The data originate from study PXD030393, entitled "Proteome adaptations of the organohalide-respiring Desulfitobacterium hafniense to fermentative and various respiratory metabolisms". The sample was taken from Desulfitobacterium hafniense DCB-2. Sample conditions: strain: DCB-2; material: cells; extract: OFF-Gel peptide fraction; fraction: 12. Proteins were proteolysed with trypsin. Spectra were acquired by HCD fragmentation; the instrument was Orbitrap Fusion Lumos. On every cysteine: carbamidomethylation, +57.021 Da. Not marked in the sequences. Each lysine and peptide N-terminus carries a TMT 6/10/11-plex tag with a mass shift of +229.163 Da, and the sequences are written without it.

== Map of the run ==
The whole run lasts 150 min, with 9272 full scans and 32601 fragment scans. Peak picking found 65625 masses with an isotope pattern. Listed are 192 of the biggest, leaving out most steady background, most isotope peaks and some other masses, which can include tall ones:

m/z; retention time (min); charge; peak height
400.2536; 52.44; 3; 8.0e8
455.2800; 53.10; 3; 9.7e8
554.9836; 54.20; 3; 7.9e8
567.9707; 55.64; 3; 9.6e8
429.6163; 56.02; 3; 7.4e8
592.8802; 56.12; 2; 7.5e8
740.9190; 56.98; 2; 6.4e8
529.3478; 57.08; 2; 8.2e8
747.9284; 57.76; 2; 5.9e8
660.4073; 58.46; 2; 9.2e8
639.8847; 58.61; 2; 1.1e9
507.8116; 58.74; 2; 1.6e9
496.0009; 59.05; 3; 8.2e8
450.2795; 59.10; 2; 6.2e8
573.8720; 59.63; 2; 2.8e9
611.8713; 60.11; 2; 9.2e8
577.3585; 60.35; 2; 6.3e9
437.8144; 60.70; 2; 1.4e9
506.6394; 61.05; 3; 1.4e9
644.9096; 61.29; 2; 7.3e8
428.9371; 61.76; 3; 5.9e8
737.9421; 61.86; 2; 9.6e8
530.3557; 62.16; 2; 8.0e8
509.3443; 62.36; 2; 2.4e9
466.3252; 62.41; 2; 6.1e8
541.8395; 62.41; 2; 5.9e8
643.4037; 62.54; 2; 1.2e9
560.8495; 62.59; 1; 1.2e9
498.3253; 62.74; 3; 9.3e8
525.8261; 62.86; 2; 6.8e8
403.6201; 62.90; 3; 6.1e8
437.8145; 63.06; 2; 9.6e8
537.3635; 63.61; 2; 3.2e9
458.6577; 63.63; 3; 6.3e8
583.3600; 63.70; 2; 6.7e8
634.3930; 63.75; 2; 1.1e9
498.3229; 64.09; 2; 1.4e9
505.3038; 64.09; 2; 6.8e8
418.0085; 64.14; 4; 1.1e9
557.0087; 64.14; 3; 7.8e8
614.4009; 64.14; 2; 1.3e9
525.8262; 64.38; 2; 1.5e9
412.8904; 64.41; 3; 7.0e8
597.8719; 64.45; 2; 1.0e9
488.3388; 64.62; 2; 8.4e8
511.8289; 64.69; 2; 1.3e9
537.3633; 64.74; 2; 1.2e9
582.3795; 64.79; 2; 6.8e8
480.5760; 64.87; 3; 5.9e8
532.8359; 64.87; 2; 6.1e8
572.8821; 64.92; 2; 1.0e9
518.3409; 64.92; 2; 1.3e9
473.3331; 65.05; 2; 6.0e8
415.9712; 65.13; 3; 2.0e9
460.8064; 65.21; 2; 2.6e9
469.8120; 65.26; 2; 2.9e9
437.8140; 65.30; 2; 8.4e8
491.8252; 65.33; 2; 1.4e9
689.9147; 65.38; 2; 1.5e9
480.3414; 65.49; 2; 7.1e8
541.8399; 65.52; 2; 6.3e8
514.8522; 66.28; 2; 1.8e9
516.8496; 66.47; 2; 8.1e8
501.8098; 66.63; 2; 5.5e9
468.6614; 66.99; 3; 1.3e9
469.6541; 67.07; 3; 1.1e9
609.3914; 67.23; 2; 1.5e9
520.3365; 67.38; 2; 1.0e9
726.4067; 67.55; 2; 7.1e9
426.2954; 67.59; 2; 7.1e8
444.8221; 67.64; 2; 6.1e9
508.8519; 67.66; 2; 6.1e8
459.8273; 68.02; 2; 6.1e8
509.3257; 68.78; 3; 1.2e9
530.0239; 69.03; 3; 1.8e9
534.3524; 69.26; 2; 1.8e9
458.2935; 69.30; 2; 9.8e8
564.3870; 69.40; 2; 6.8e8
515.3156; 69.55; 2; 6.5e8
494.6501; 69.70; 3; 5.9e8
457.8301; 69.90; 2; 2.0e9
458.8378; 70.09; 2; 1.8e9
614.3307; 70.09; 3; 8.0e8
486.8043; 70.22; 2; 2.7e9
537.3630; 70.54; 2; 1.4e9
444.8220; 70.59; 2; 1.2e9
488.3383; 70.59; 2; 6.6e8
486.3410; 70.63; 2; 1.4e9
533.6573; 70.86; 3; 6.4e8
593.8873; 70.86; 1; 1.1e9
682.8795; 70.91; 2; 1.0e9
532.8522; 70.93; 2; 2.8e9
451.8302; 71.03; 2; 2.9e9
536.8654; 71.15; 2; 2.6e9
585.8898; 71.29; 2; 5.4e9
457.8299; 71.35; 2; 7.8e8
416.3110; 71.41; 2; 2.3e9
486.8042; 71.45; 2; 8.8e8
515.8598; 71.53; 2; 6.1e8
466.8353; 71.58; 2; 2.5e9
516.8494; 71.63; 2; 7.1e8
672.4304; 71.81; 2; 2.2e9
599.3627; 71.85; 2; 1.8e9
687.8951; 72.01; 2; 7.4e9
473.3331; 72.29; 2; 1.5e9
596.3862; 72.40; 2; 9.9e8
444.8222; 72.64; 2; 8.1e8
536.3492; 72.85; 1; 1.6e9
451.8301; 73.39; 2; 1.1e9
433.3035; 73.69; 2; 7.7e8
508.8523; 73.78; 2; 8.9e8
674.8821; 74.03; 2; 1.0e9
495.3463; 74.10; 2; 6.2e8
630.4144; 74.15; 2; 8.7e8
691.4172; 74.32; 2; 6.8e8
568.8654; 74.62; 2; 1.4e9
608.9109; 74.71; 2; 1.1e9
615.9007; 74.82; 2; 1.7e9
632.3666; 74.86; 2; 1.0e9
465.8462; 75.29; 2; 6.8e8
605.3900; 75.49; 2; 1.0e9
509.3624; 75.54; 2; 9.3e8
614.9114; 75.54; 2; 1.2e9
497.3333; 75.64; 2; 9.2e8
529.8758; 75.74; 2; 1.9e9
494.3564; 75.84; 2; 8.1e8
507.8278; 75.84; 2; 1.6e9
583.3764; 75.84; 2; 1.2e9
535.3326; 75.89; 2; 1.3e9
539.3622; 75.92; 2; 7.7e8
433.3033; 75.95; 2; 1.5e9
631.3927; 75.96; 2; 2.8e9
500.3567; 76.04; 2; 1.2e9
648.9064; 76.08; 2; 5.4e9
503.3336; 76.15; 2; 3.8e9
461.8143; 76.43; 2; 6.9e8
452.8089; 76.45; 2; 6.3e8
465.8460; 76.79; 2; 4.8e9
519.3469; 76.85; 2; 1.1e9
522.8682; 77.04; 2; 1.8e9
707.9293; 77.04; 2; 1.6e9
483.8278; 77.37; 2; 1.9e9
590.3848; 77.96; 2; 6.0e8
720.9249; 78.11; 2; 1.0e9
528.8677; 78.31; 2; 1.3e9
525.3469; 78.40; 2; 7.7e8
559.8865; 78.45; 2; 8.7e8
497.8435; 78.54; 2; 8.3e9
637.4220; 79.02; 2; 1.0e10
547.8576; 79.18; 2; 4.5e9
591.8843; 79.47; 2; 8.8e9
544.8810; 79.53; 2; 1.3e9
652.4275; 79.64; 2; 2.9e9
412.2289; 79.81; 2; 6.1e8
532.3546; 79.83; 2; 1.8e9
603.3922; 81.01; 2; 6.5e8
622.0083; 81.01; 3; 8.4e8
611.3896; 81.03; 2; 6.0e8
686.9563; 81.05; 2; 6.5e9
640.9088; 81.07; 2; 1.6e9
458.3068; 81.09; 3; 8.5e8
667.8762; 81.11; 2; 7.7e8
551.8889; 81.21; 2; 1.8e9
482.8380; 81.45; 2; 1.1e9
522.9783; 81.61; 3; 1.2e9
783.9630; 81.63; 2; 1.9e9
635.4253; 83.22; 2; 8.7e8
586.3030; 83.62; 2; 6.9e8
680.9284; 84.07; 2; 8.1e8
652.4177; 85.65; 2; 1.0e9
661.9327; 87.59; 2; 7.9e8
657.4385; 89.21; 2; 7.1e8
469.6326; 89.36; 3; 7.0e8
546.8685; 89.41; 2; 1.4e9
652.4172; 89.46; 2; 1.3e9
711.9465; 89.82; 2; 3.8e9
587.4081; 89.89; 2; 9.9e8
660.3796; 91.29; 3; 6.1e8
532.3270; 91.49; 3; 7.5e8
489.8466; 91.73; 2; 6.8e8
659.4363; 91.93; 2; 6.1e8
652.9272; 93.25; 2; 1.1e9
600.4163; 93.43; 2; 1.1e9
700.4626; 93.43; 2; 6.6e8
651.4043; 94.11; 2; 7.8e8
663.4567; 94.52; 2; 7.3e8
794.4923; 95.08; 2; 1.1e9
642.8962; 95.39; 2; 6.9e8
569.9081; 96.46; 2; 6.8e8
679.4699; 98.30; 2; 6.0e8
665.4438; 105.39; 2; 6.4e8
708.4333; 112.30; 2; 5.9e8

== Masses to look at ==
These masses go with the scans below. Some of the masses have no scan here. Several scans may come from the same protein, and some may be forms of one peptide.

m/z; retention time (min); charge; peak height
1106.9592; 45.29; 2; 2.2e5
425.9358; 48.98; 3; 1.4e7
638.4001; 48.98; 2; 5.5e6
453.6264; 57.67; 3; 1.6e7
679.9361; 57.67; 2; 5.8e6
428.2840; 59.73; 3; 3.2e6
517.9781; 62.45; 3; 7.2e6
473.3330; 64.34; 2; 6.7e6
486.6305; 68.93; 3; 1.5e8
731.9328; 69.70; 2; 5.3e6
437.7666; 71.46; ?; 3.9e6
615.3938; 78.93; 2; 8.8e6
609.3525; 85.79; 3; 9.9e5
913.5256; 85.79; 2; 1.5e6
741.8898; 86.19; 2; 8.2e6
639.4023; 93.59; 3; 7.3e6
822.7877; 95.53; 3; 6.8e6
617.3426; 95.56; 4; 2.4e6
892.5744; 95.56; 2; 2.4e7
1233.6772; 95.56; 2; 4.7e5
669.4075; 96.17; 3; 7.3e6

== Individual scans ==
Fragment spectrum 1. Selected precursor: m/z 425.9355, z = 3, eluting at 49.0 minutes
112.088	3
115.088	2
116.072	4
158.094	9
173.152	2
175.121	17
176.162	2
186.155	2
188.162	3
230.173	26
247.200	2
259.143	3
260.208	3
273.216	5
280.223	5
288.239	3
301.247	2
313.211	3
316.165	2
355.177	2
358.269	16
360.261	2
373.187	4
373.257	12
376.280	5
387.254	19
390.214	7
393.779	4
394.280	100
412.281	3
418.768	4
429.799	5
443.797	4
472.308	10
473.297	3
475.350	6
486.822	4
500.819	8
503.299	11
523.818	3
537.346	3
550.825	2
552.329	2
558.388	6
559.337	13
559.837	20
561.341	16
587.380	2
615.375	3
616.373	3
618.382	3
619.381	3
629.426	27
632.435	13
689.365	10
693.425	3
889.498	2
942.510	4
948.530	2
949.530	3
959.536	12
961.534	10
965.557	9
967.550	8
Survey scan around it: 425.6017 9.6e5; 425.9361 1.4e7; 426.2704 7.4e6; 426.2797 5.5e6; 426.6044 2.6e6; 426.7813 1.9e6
Putative IDs:
1) KGEIGGTR | firm
Source protein: SMC domain protein (Dhaf_0103, B8FY67)
Peak assignments: 112.088 imm. R-NH3; 158.094 y1-NH3; 175.121 y1; 230.173 intact tag; 259.143 y2-NH3; 316.165 y3-NH3; 373.187 y4-NH3; 387.254 b3++; 390.214 y4; 443.797 b4++; 472.308 b5++; 500.819 b6++; 503.299 y5; 689.365 y7

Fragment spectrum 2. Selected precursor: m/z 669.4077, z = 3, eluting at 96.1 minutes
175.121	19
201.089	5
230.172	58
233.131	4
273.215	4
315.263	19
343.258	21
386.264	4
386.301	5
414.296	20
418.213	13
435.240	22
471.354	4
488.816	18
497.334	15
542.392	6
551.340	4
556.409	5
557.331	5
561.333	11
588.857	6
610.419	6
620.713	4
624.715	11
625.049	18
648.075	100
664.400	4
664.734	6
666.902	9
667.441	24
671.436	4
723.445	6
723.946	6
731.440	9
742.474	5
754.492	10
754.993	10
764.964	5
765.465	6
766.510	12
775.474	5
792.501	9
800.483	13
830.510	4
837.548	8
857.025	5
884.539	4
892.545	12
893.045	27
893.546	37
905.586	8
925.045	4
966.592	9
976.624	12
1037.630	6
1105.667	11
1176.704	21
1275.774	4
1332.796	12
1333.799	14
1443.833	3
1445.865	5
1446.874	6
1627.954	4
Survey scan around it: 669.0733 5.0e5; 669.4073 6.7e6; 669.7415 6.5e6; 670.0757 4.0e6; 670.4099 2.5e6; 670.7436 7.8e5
Putative IDs:
1) LAM(ox)LGVAEALKPYR | firm
Source protein: DNA polymerase I (polA, B8FU82)
Peak assignments: 175.121 y1; 230.172 intact tag; 315.263 a1; 343.258 b1; 386.301 a2; 414.296 b2; 418.213 y3-NH3; 435.240 y3; 488.816 y6++; 497.334 b3-CH4SO; 542.392 int ALK; 561.333 b3; 588.857 y8++; 610.419 b4-CH4SO; 648.075 p-CH4SO+++; 666.902 y10++; 667.441 b5-CH4SO; 671.436 int EALK; 723.445 y11++; 723.946 y11++ isotope; 731.440 b5; 766.510 b6-CH4SO; 775.474 y4-NH3; 792.501 y4; 830.510 b6; 837.548 b7-CH4SO; 905.586 y5; 966.592 b8-CH4SO; 976.624 y6; 1037.630 b9-CH4SO; 1105.667 y7; 1176.704 y8; 1275.774 y9; 1332.796 y10; 1333.799 y10 isotope

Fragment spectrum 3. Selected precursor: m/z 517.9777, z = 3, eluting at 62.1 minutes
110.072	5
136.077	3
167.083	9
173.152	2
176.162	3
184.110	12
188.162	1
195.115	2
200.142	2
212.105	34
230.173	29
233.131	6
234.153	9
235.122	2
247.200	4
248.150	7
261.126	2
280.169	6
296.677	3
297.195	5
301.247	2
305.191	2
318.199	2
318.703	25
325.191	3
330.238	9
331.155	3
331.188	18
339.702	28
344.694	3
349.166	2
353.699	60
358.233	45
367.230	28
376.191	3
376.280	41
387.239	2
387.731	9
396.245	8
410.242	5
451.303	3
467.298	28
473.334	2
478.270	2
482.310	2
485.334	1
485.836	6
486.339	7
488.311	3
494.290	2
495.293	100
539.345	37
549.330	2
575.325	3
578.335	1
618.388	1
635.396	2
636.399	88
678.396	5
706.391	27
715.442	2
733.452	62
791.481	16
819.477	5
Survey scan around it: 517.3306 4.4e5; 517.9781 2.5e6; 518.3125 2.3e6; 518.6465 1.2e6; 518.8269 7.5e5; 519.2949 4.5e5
Putative IDs:
1) QHPNIPPYK | firm
Source protein: Abortive phage infection protein C-terminal domain-containing protein (Dhaf_2826, B8FXD1)
Peak assignments: 110.072 imm. H; 136.077 imm. Y; 184.110 int PN-CO; 195.115 int PP; 212.105 int PN; 230.173 intact tag; 233.131 int PY-CO; 235.122 int HP; 248.150 b2++; 261.126 int PY; 296.677 b3++; 318.703 y3++; 325.191 int PNI; 330.238 a1; 344.694 b4-H2O++; 349.166 int HPN; 353.699 b4++; 358.233 b1; 367.230 y4++; 376.280 y1; 410.242 b5++; 467.298 a2; 478.270 b2-NH3; 495.293 b2; 539.345 y2; 575.325 b3-NH3; 618.388 y3-H2O; 636.399 y3; 678.396 a4; 706.391 b4; 715.442 y4-H2O; 733.452 y4; 791.481 a5; 819.477 b5

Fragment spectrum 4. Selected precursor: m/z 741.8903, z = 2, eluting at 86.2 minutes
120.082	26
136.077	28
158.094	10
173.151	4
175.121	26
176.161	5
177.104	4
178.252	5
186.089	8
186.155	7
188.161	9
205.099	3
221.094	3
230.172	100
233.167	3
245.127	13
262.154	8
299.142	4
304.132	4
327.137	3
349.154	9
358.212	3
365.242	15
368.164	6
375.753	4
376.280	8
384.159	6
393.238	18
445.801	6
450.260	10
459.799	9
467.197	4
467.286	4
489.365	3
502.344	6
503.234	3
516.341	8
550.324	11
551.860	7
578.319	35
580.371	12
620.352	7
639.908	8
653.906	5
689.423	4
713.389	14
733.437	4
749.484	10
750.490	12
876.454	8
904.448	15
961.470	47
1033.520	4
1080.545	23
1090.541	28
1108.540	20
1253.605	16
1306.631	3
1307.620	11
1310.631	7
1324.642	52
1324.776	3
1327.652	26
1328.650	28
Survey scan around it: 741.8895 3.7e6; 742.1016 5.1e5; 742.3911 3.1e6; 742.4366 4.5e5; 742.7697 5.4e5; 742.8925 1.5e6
Putative IDs:
1) YGQYYGFISR | firm
Source protein: Abortive phage infection protein C-terminal domain-containing protein (Dhaf_2826, B8FXD1)
Peak assignments: 120.082 imm. F; 136.077 imm. Y; 158.094 y1-NH3; 175.121 y1; 230.172 intact tag; 245.127 y2-NH3; 262.154 y2; 349.154 int GQY; 358.212 y3-NH3; 365.242 a1; 368.164 int YGF; 384.159 int YYG; 393.238 b1; 450.260 b2; 550.324 a3; 578.319 b3; 876.454 a5; 904.448 b5; 961.470 b6; 1033.520 y8; 1080.545 a7; 1090.541 y9; 1108.540 b7

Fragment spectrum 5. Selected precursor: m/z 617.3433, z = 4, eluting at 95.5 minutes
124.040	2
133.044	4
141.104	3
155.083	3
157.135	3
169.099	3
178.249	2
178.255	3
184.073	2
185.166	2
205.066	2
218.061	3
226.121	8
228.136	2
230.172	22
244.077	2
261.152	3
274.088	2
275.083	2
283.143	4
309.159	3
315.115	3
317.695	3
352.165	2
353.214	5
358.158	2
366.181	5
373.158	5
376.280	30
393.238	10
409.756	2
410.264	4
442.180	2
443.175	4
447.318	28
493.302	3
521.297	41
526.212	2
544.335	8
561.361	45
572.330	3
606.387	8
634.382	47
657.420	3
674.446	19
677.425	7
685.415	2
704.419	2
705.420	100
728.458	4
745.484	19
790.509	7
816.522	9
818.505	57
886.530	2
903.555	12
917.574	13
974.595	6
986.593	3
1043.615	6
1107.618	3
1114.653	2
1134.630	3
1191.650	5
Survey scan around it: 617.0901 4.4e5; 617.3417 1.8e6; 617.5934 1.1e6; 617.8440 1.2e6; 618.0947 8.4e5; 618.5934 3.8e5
Putative IDs:
1) YQLAIVGCGPAGM(ox)SAALNAK | firm
Source protein: Thioredoxin-disulfide reductase (Dhaf_2475, B8FU89)
Peak assignments: 133.044 imm. C(cam); 141.104 int PA-CO; 155.083 int GP; 169.099 int PA; 205.066 int GM(ox); 218.061 int GC; 226.121 int GPA; 228.136 int LN; 230.172 intact tag; 275.083 int GCG; 283.143 int GPAG; 315.115 int CGP; 373.158 int PAGM(ox); 376.280 y1; 393.238 b1; 447.318 y2; 493.302 a2; 521.297 b2; 544.335 y3-NH3; 561.361 y3; 606.387 a3; 634.382 b3; 657.420 y4-NH3; 674.446 y4; 677.425 a4; 705.420 b4; 728.458 y5-NH3; 745.484 y5; 790.509 a5; 816.522 y6; 818.505 b5; 886.530 y7-NH3; 903.555 y7; 917.574 b6; 974.595 b7; 986.593 y8-CH4SO; 1043.615 y9-CH4SO; 1107.618 y9; 1114.653 y10-CH4SO; 1134.630 b8; 1191.650 b9

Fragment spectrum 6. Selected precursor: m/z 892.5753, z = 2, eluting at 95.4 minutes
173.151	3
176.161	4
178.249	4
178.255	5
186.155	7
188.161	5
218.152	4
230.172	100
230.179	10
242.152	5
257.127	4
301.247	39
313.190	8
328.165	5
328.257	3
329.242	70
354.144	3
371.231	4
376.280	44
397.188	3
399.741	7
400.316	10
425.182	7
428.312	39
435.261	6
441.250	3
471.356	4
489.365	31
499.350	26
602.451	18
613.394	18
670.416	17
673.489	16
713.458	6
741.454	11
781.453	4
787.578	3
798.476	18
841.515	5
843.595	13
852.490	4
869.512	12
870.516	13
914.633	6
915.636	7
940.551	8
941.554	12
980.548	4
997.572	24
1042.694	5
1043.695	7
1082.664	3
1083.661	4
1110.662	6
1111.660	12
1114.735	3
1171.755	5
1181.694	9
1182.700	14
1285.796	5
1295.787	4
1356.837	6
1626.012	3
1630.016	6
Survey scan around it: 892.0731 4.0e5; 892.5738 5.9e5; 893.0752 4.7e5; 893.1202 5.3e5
Putative IDs:
1) VVANGAGAAGIAIIK selected as M+1 | good
Source protein: Malate dehydrogenase (Oxaloacetate-decarboxylating) (NADP(+)) (Dhaf_3085, B8G047)
Peak assignments: 230.172 intact tag; 242.152 int AGI; 257.127 int GAGA; 301.247 a1; 313.190 int AAGI; 329.242 b1; 376.280 y1; 400.316 a2; 428.312 b2; 471.356 a3; 489.365 y2; 499.350 b3; 602.451 y3; 613.394 b4; 670.416 b5; 673.489 y4; 713.458 a6; 741.454 b6; 781.453 b7-NH3; 798.476 b7; 841.515 a8; 843.595 y6; 852.490 b8-NH3; 869.512 b8; 870.516 b8 isotope; 914.633 y7; 915.636 y7 isotope; 940.551 b9; 941.554 b9 isotope; 980.548 b10-NH3; 997.572 b10; 1042.694 y9; 1043.695 y9 isotope; 1082.664 a11; 1083.661 a11 isotope; 1110.662 b11; 1111.660 b11 isotope; 1181.694 b12; 1182.700 b12 isotope

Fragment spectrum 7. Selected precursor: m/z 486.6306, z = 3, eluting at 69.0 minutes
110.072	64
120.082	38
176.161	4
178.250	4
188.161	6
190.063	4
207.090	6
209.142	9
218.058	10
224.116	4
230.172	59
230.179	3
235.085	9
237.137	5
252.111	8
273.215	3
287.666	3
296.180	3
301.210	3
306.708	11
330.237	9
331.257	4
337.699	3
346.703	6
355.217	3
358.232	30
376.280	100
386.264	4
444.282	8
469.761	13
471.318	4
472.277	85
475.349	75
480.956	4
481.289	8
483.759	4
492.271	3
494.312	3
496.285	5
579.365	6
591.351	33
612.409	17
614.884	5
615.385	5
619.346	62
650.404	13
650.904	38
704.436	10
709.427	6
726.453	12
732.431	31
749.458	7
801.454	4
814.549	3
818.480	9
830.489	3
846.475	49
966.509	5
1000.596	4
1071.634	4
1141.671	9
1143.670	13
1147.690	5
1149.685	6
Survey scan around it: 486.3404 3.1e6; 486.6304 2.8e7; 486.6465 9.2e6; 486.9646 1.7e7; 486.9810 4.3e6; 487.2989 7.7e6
Putative IDs:
1) QNFLNHVK | firm
Source protein: Thioredoxin-disulfide reductase (Dhaf_2475, B8FU89)
Peak assignments: 110.072 imm. H; 120.082 imm. F; 209.142 int HV-CO; 224.116 int NH-CO; 230.172 intact tag; 237.137 int HV; 252.111 int NH; 306.708 y3++; 330.237 a1; 355.217 y4-NH3++; 358.232 b1; 376.280 y1; 444.282 a2; 472.277 b2; 475.349 y2; 480.956 p-NH3+++; 483.759 b6-NH3++; 492.271 b6++; 591.351 a3; 612.409 y3; 619.346 b3; 704.436 a4; 709.427 y4-NH3; 726.453 y4; 732.431 b4; 818.480 a5; 846.475 b5; 966.509 b6-NH3

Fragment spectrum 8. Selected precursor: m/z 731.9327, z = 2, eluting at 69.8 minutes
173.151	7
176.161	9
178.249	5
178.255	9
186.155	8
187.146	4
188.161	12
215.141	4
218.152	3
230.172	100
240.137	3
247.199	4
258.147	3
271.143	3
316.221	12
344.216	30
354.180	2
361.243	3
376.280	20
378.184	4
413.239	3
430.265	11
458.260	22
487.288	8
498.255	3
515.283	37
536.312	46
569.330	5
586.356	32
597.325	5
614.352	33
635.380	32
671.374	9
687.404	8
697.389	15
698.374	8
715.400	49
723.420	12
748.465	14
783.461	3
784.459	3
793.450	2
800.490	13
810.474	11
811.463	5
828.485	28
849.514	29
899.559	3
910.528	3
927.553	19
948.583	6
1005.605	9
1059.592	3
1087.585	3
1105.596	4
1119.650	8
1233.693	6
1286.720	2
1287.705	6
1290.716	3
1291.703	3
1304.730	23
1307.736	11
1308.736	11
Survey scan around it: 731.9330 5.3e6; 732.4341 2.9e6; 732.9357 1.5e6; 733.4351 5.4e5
Putative IDs:
1) NNGVTIVCK | firm
Source protein: Abortive phage infection protein C-terminal domain-containing protein (Dhaf_2826, B8FXD1)
Peak assignments: 187.146 int TI-CO; 215.141 int TI; 230.172 intact tag; 240.137 int GVT-H2O; 258.147 int GVT; 271.143 int NGV; 316.221 a1; 344.216 b1; 376.280 y1; 430.265 a2; 458.260 b2; 487.288 a3; 498.255 b3-NH3; 515.283 b3; 536.312 y2; 586.356 a4; 597.325 b4-NH3; 614.352 b4; 635.380 y3; 687.404 a5; 697.389 b5-H2O; 698.374 b5-NH3; 715.400 b5; 723.420 p-NH3++; 748.465 y4; 800.490 a6; 810.474 b6-H2O; 811.463 b6-NH3; 828.485 b6; 849.514 y5; 899.559 a7; 910.528 b7-NH3; 927.553 b7; 948.583 y6; 1005.605 y7; 1059.592 a8; 1087.585 b8; 1119.650 y8

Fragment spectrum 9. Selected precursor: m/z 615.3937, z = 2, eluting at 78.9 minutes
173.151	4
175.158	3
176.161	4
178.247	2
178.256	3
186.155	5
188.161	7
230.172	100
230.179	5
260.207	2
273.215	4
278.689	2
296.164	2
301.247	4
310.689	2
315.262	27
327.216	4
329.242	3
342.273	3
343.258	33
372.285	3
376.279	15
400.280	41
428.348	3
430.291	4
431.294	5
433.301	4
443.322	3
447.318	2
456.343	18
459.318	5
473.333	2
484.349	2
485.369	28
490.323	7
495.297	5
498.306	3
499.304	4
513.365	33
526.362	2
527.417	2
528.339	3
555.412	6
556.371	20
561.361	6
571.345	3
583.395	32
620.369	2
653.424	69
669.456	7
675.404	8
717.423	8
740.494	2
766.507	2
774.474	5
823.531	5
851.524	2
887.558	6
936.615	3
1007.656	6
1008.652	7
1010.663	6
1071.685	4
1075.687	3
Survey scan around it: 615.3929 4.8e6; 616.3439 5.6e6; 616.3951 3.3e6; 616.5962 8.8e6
Putative IDs:
1) LGLPPM(ox)K | good
Source protein: DNA polymerase I (polA, B8FU82)
Peak assignments: 230.172 intact tag; 315.262 a1; 343.258 b1; 372.285 a2; 376.279 y1; 400.280 b2; 459.318 y2-CH4SO; 485.369 a3; 513.365 b3; 556.371 y3-CH4SO; 583.395 p-CH4SO++; 620.369 y3; 653.424 y4-CH4SO; 717.423 y4; 766.507 y5-CH4SO; 823.531 y6-CH4SO

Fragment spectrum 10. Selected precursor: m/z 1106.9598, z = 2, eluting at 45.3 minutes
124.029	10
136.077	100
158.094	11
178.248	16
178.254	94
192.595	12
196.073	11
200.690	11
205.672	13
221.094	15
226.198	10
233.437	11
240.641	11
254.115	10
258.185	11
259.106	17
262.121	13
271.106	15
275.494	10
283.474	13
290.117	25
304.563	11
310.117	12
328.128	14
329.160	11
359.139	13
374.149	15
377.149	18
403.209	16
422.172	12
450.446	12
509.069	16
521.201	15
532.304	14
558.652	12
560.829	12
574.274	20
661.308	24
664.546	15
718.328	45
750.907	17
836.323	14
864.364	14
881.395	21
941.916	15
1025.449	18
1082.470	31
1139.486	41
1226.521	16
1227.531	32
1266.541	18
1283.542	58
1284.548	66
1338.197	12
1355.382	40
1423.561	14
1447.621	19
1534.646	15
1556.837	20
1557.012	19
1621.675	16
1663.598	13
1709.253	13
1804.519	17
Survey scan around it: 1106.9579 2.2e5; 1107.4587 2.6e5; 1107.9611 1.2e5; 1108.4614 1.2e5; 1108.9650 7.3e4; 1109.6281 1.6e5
Putative IDs: not identified

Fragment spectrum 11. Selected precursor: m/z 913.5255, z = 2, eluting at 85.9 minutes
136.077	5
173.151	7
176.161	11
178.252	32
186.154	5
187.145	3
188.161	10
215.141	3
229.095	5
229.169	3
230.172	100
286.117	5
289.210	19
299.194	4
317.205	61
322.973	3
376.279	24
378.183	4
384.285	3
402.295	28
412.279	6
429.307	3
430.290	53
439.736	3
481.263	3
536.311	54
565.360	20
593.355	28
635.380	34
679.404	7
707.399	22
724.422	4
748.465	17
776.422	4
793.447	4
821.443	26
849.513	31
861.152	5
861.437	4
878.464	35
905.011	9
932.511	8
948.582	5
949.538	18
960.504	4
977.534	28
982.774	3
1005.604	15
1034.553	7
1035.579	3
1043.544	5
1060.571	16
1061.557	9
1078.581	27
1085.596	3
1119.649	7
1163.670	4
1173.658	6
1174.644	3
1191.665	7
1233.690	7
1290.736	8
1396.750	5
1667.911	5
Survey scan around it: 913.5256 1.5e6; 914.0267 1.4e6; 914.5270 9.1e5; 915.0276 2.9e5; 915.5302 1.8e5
Against scan 8, this peptide measures about 363.19 Da heavier. Recurring here: scan 8's y1, y2, y3, y4, y5, y6, y7 and y8. Shifted by that mass: scan 8's b1 to 707.399 (b4 here), b2 to 821.443 (b5 here), b3 to 878.464 (b6 here), b4 to 977.534 (b7 here), b5 to 1078.581 (b8 here).
Putative IDs:
1) SLYNNGVTIVCK | firm
Source protein: Abortive phage infection protein C-terminal domain-containing protein (Dhaf_2826, B8FXD1)
Peak assignments: 136.077 imm. Y; 187.145 int TI-CO; 215.141 int TI; 229.095 int NN; 230.172 intact tag; 286.117 int NNG; 289.210 a1; 317.205 b1; 376.279 y1; 402.295 a2; 412.279 b2-H2O; 430.290 b2; 536.311 y2; 565.360 a3; 593.355 b3; 635.380 y3; 679.404 a4; 707.399 b4; 748.465 y4; 793.447 a5; 821.443 b5; 849.513 y5; 861.437 b6-NH3; 878.464 b6; 905.011 p-NH3++; 948.582 y6; 949.538 a7; 960.504 b7-NH3; 977.534 b7; 1005.604 y7; 1060.571 b8-H2O; 1061.557 b8-NH3; 1078.581 b8; 1119.649 y8; 1163.670 a9; 1173.658 b9-H2O; 1174.644 b9-NH3; 1191.665 b9; 1233.690 y9; 1290.736 b10; 1396.750 y10

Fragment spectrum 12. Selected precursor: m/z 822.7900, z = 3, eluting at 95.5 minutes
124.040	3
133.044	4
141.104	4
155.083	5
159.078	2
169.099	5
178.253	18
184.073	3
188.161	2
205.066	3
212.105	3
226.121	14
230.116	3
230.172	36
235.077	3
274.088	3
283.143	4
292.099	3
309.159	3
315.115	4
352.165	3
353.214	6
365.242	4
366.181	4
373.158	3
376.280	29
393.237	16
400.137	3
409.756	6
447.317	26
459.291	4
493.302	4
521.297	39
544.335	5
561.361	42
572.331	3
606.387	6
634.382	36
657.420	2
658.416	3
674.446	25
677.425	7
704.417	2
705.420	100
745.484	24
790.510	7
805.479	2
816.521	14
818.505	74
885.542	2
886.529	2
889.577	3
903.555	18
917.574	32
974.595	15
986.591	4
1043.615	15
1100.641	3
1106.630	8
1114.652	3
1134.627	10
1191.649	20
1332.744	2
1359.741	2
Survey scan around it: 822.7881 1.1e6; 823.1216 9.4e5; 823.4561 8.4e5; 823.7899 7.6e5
Same neutral mass as scan 5, at another charge and at about the same time. The peaks in common include scan 5's b9, y1, y2, y3, y4, y5, y6 and y7.
Putative IDs:
1) YQLAIVGCGPAGM(ox)SAALNAK | firm
Source protein: Thioredoxin-disulfide reductase (Dhaf_2475, B8FU89)
Peak assignments: 133.044 imm. C(cam); 141.104 int PA-CO; 155.083 int GP; 159.078 int SA; 169.099 int PA; 205.066 int GM(ox); 212.105 int SAA-H2O; 226.121 int GPA; 230.116 int SAA; 230.172 intact tag; 235.077 int M(ox)S; 274.088 int GM(ox)S-H2O; 283.143 int GPAG; 292.099 int GM(ox)S; 315.115 int CGP; 365.242 a1; 373.158 int PAGM(ox); 376.280 y1; 393.237 b1; 447.317 y2; 493.302 a2; 521.297 b2; 544.335 y3-NH3; 561.361 y3; 606.387 a3; 634.382 b3; 657.420 y4-NH3; 674.446 y4; 677.425 a4; 705.420 b4; 745.484 y5; 790.510 a5; 816.521 y6; 818.505 b5; 885.542 y7-H2O; 886.529 y7-NH3; 889.577 a6; 903.555 y7; 917.574 b6; 974.595 b7; 986.591 y8-CH4SO; 1043.615 y9-CH4SO; 1106.630 a8; 1114.652 y10-CH4SO; 1134.627 b8; 1191.649 b9; 1359.741 b11

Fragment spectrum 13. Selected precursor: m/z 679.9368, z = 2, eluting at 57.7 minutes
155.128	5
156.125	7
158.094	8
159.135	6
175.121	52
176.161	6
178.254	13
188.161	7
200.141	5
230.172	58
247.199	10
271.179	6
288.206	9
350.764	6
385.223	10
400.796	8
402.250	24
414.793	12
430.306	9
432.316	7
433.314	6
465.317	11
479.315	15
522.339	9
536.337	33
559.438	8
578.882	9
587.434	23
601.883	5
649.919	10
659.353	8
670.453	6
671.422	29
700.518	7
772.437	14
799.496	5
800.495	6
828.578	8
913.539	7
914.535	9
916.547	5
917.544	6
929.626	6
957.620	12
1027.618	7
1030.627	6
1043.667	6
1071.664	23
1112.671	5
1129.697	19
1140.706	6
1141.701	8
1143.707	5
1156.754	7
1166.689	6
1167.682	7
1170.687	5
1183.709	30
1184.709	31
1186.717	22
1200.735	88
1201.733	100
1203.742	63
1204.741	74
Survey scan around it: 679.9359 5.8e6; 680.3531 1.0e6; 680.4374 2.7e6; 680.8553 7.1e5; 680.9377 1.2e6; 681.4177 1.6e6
Putative IDs:
1) KLQENLR | firm
Source protein: DNA polymerase I (polA, B8FU82)
Peak assignments: 158.094 y1-NH3; 175.121 y1; 230.172 intact tag; 271.179 y2-NH3; 288.206 y2; 385.223 y3-NH3; 402.250 y3; 479.315 b4++; 536.337 b5++; 559.438 a1; 587.434 b1; 659.353 y5; 671.422 p-NH3++; 700.518 b2; 772.437 y6; 828.578 b3; 929.626 a4; 957.620 b4; 1043.667 a5; 1071.664 b5

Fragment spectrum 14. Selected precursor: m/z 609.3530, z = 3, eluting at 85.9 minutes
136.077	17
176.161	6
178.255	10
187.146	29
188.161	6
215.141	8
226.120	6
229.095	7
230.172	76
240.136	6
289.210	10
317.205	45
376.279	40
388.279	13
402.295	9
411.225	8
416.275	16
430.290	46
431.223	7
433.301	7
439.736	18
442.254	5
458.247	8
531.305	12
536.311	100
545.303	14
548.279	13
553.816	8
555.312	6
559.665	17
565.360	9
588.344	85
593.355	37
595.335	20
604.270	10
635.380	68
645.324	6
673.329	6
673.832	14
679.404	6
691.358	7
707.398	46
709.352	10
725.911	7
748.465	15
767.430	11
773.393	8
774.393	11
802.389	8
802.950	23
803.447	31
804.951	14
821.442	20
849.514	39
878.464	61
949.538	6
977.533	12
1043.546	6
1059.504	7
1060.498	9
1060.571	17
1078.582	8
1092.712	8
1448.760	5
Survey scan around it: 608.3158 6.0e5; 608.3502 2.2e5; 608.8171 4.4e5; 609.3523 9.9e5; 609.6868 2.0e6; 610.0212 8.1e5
Same neutral mass as scan 11, in a different charge state and at about the same time. Recurring here: scan 11's b6, b7, b8, y1, y2, y3, y4 and y5.
Putative IDs:
1) SLYNNGVTIVCK | firm
Source protein: Abortive phage infection protein C-terminal domain-containing protein (Dhaf_2826, B8FXD1)
Peak assignments: 136.077 imm. Y; 187.146 int TI-CO; 215.141 int TI; 229.095 int NN; 230.172 intact tag; 289.210 a1; 317.205 b1; 376.279 y1; 402.295 a2; 430.290 b2; 536.311 y2; 565.360 a3; 593.355 b3; 635.380 y3; 679.404 a4; 707.398 b4; 748.465 y4; 821.442 b5; 849.514 y5; 878.464 b6; 949.538 a7; 977.533 b7; 1060.571 b8-H2O; 1078.582 b8

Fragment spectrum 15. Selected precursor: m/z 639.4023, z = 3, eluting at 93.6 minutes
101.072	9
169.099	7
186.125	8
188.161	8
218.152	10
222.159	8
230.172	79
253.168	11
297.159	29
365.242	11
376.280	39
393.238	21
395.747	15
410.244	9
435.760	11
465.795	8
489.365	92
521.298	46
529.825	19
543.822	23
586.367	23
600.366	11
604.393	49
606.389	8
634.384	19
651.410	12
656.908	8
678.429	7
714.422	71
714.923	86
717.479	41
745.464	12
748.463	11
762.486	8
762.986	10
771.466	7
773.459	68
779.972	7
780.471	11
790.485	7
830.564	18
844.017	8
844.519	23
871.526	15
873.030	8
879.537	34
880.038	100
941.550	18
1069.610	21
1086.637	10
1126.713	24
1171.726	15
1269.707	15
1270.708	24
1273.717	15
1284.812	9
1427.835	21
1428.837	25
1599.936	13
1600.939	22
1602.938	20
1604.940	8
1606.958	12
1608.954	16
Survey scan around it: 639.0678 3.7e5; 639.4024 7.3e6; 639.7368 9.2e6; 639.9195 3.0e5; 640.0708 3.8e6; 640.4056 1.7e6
Putative IDs:
1) YQLRPAQIIDLK | firm
Source protein: DNA polymerase I (polA, B8FU82)
Peak assignments: 101.072 imm. Q; 169.099 int PA; 230.172 intact tag; 297.159 int PAQ; 365.242 a1; 376.280 y1; 393.238 b1; 395.747 b4++; 410.244 int PAQI; 435.760 b5-NH3++; 489.365 y2; 521.298 b2; 543.822 b7++; 600.366 b8++; 604.393 y3; 606.389 a3; 634.384 b3; 656.908 b9++; 714.422 b10++; 714.923 b10++ isotope; 717.479 y4; 762.486 y11++; 762.986 y11++ isotope; 773.459 b4-NH3; 790.485 b4; 830.564 y5; 941.550 b6-NH3; 1069.610 b7-NH3; 1086.637 b7; 1126.713 y8; 1427.835 b10; 1428.837 b10 isotope

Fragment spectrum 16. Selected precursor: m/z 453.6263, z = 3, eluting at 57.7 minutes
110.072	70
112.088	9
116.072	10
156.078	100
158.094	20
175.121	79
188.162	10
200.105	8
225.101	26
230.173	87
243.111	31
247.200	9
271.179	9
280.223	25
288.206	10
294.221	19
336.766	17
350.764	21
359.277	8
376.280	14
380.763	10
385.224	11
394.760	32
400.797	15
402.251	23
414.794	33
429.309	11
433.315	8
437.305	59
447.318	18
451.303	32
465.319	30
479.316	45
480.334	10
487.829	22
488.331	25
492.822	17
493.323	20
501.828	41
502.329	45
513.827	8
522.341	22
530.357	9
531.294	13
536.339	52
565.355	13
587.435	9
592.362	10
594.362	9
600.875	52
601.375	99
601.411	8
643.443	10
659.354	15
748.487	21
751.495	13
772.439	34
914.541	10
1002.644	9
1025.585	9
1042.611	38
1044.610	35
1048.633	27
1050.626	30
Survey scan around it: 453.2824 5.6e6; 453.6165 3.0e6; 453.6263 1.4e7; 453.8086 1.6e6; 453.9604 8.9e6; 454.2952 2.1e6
Same neutral mass as scan 13, in a different charge state and at about the same time. Recurring here: scan 13's b1, b4++, b5++, y1, y2, y3, y5 and y6.
Putative IDs:
1) KLQENLR | firm
Source protein: DNA polymerase I (polA, B8FU82)
Peak assignments: 112.088 imm. R-NH3; 158.094 y1-NH3; 175.121 y1; 230.173 intact tag; 271.179 y2-NH3; 288.206 y2; 294.221 b1++; 350.764 b2++; 385.224 y3-NH3; 402.251 y3; 414.794 b3++; 479.316 b4++; 531.294 y4; 536.339 b5++; 587.435 b1; 659.354 y5; 772.439 y6

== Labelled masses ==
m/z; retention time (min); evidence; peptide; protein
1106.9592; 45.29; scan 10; unknown; -
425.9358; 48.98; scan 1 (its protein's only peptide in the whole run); KGEIGGTR; SMC domain protein (B8FY67) (rests on one peptide)
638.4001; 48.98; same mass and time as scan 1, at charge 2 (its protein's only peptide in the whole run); KGEIGGTR; SMC domain protein (B8FY67) (rests on one peptide)
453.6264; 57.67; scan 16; KLQENLR; polA
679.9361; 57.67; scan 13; KLQENLR; polA
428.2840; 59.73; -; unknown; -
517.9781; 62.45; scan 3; QHPNIPPYK; Abortive phage infection protein C-terminal domain-containing protein (B8FXD1)
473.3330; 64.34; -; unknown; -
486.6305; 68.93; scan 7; QNFLNHVK; Thioredoxin-disulfide reductase (B8FU89)
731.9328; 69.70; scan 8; NNGVTIVCK; Abortive phage infection protein C-terminal domain-containing protein (B8FXD1)
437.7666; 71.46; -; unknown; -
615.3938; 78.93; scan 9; LGLPPM(ox)K; polA
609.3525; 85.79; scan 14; SLYNNGVTIVCK; Abortive phage infection protein C-terminal domain-containing protein (B8FXD1)
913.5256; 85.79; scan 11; SLYNNGVTIVCK; Abortive phage infection protein C-terminal domain-containing protein (B8FXD1)
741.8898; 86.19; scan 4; YGQYYGFISR; Abortive phage infection protein C-terminal domain-containing protein (B8FXD1)
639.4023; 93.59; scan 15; YQLRPAQIIDLK; polA
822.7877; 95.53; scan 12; YQLAIVGCGPAGM(ox)SAALNAK; Thioredoxin-disulfide reductase (B8FU89)
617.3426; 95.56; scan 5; YQLAIVGCGPAGM(ox)SAALNAK; Thioredoxin-disulfide reductase (B8FU89)
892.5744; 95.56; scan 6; VVANGAGAAGIAIIK selected as M+1; Malate dehydrogenase (Oxaloacetate-decarboxylating) (NADP(+)) (B8G047)
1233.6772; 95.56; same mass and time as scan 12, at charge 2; YQLAIVGCGPAGM(ox)SAALNAK; Thioredoxin-disulfide reductase (B8FU89)
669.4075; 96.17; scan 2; LAM(ox)LGVAEALKPYR; polA

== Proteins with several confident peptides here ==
- Scans 2, 9, 13, 15 and 16: 4 peptides of DNA polymerase I (polA, B8FU82). These scans cover residues 168-179, 224-230, 538-544 and 800-813 of its 873 residues.
- Scans 3, 4, 8, 11 and 14: 4 peptides of Abortive phage infection protein C-terminal domain-containing protein (Dhaf_2826, B8FXD1). These scans cover residues 294-305, 411-419 and 602-611 of its 659 residues.
- Scans 5, 7 and 12: 2 peptides of Thioredoxin-disulfide reductase (Dhaf_2475, B8FU89). These scans cover residues 11-30 and 70-77 of its 293 residues.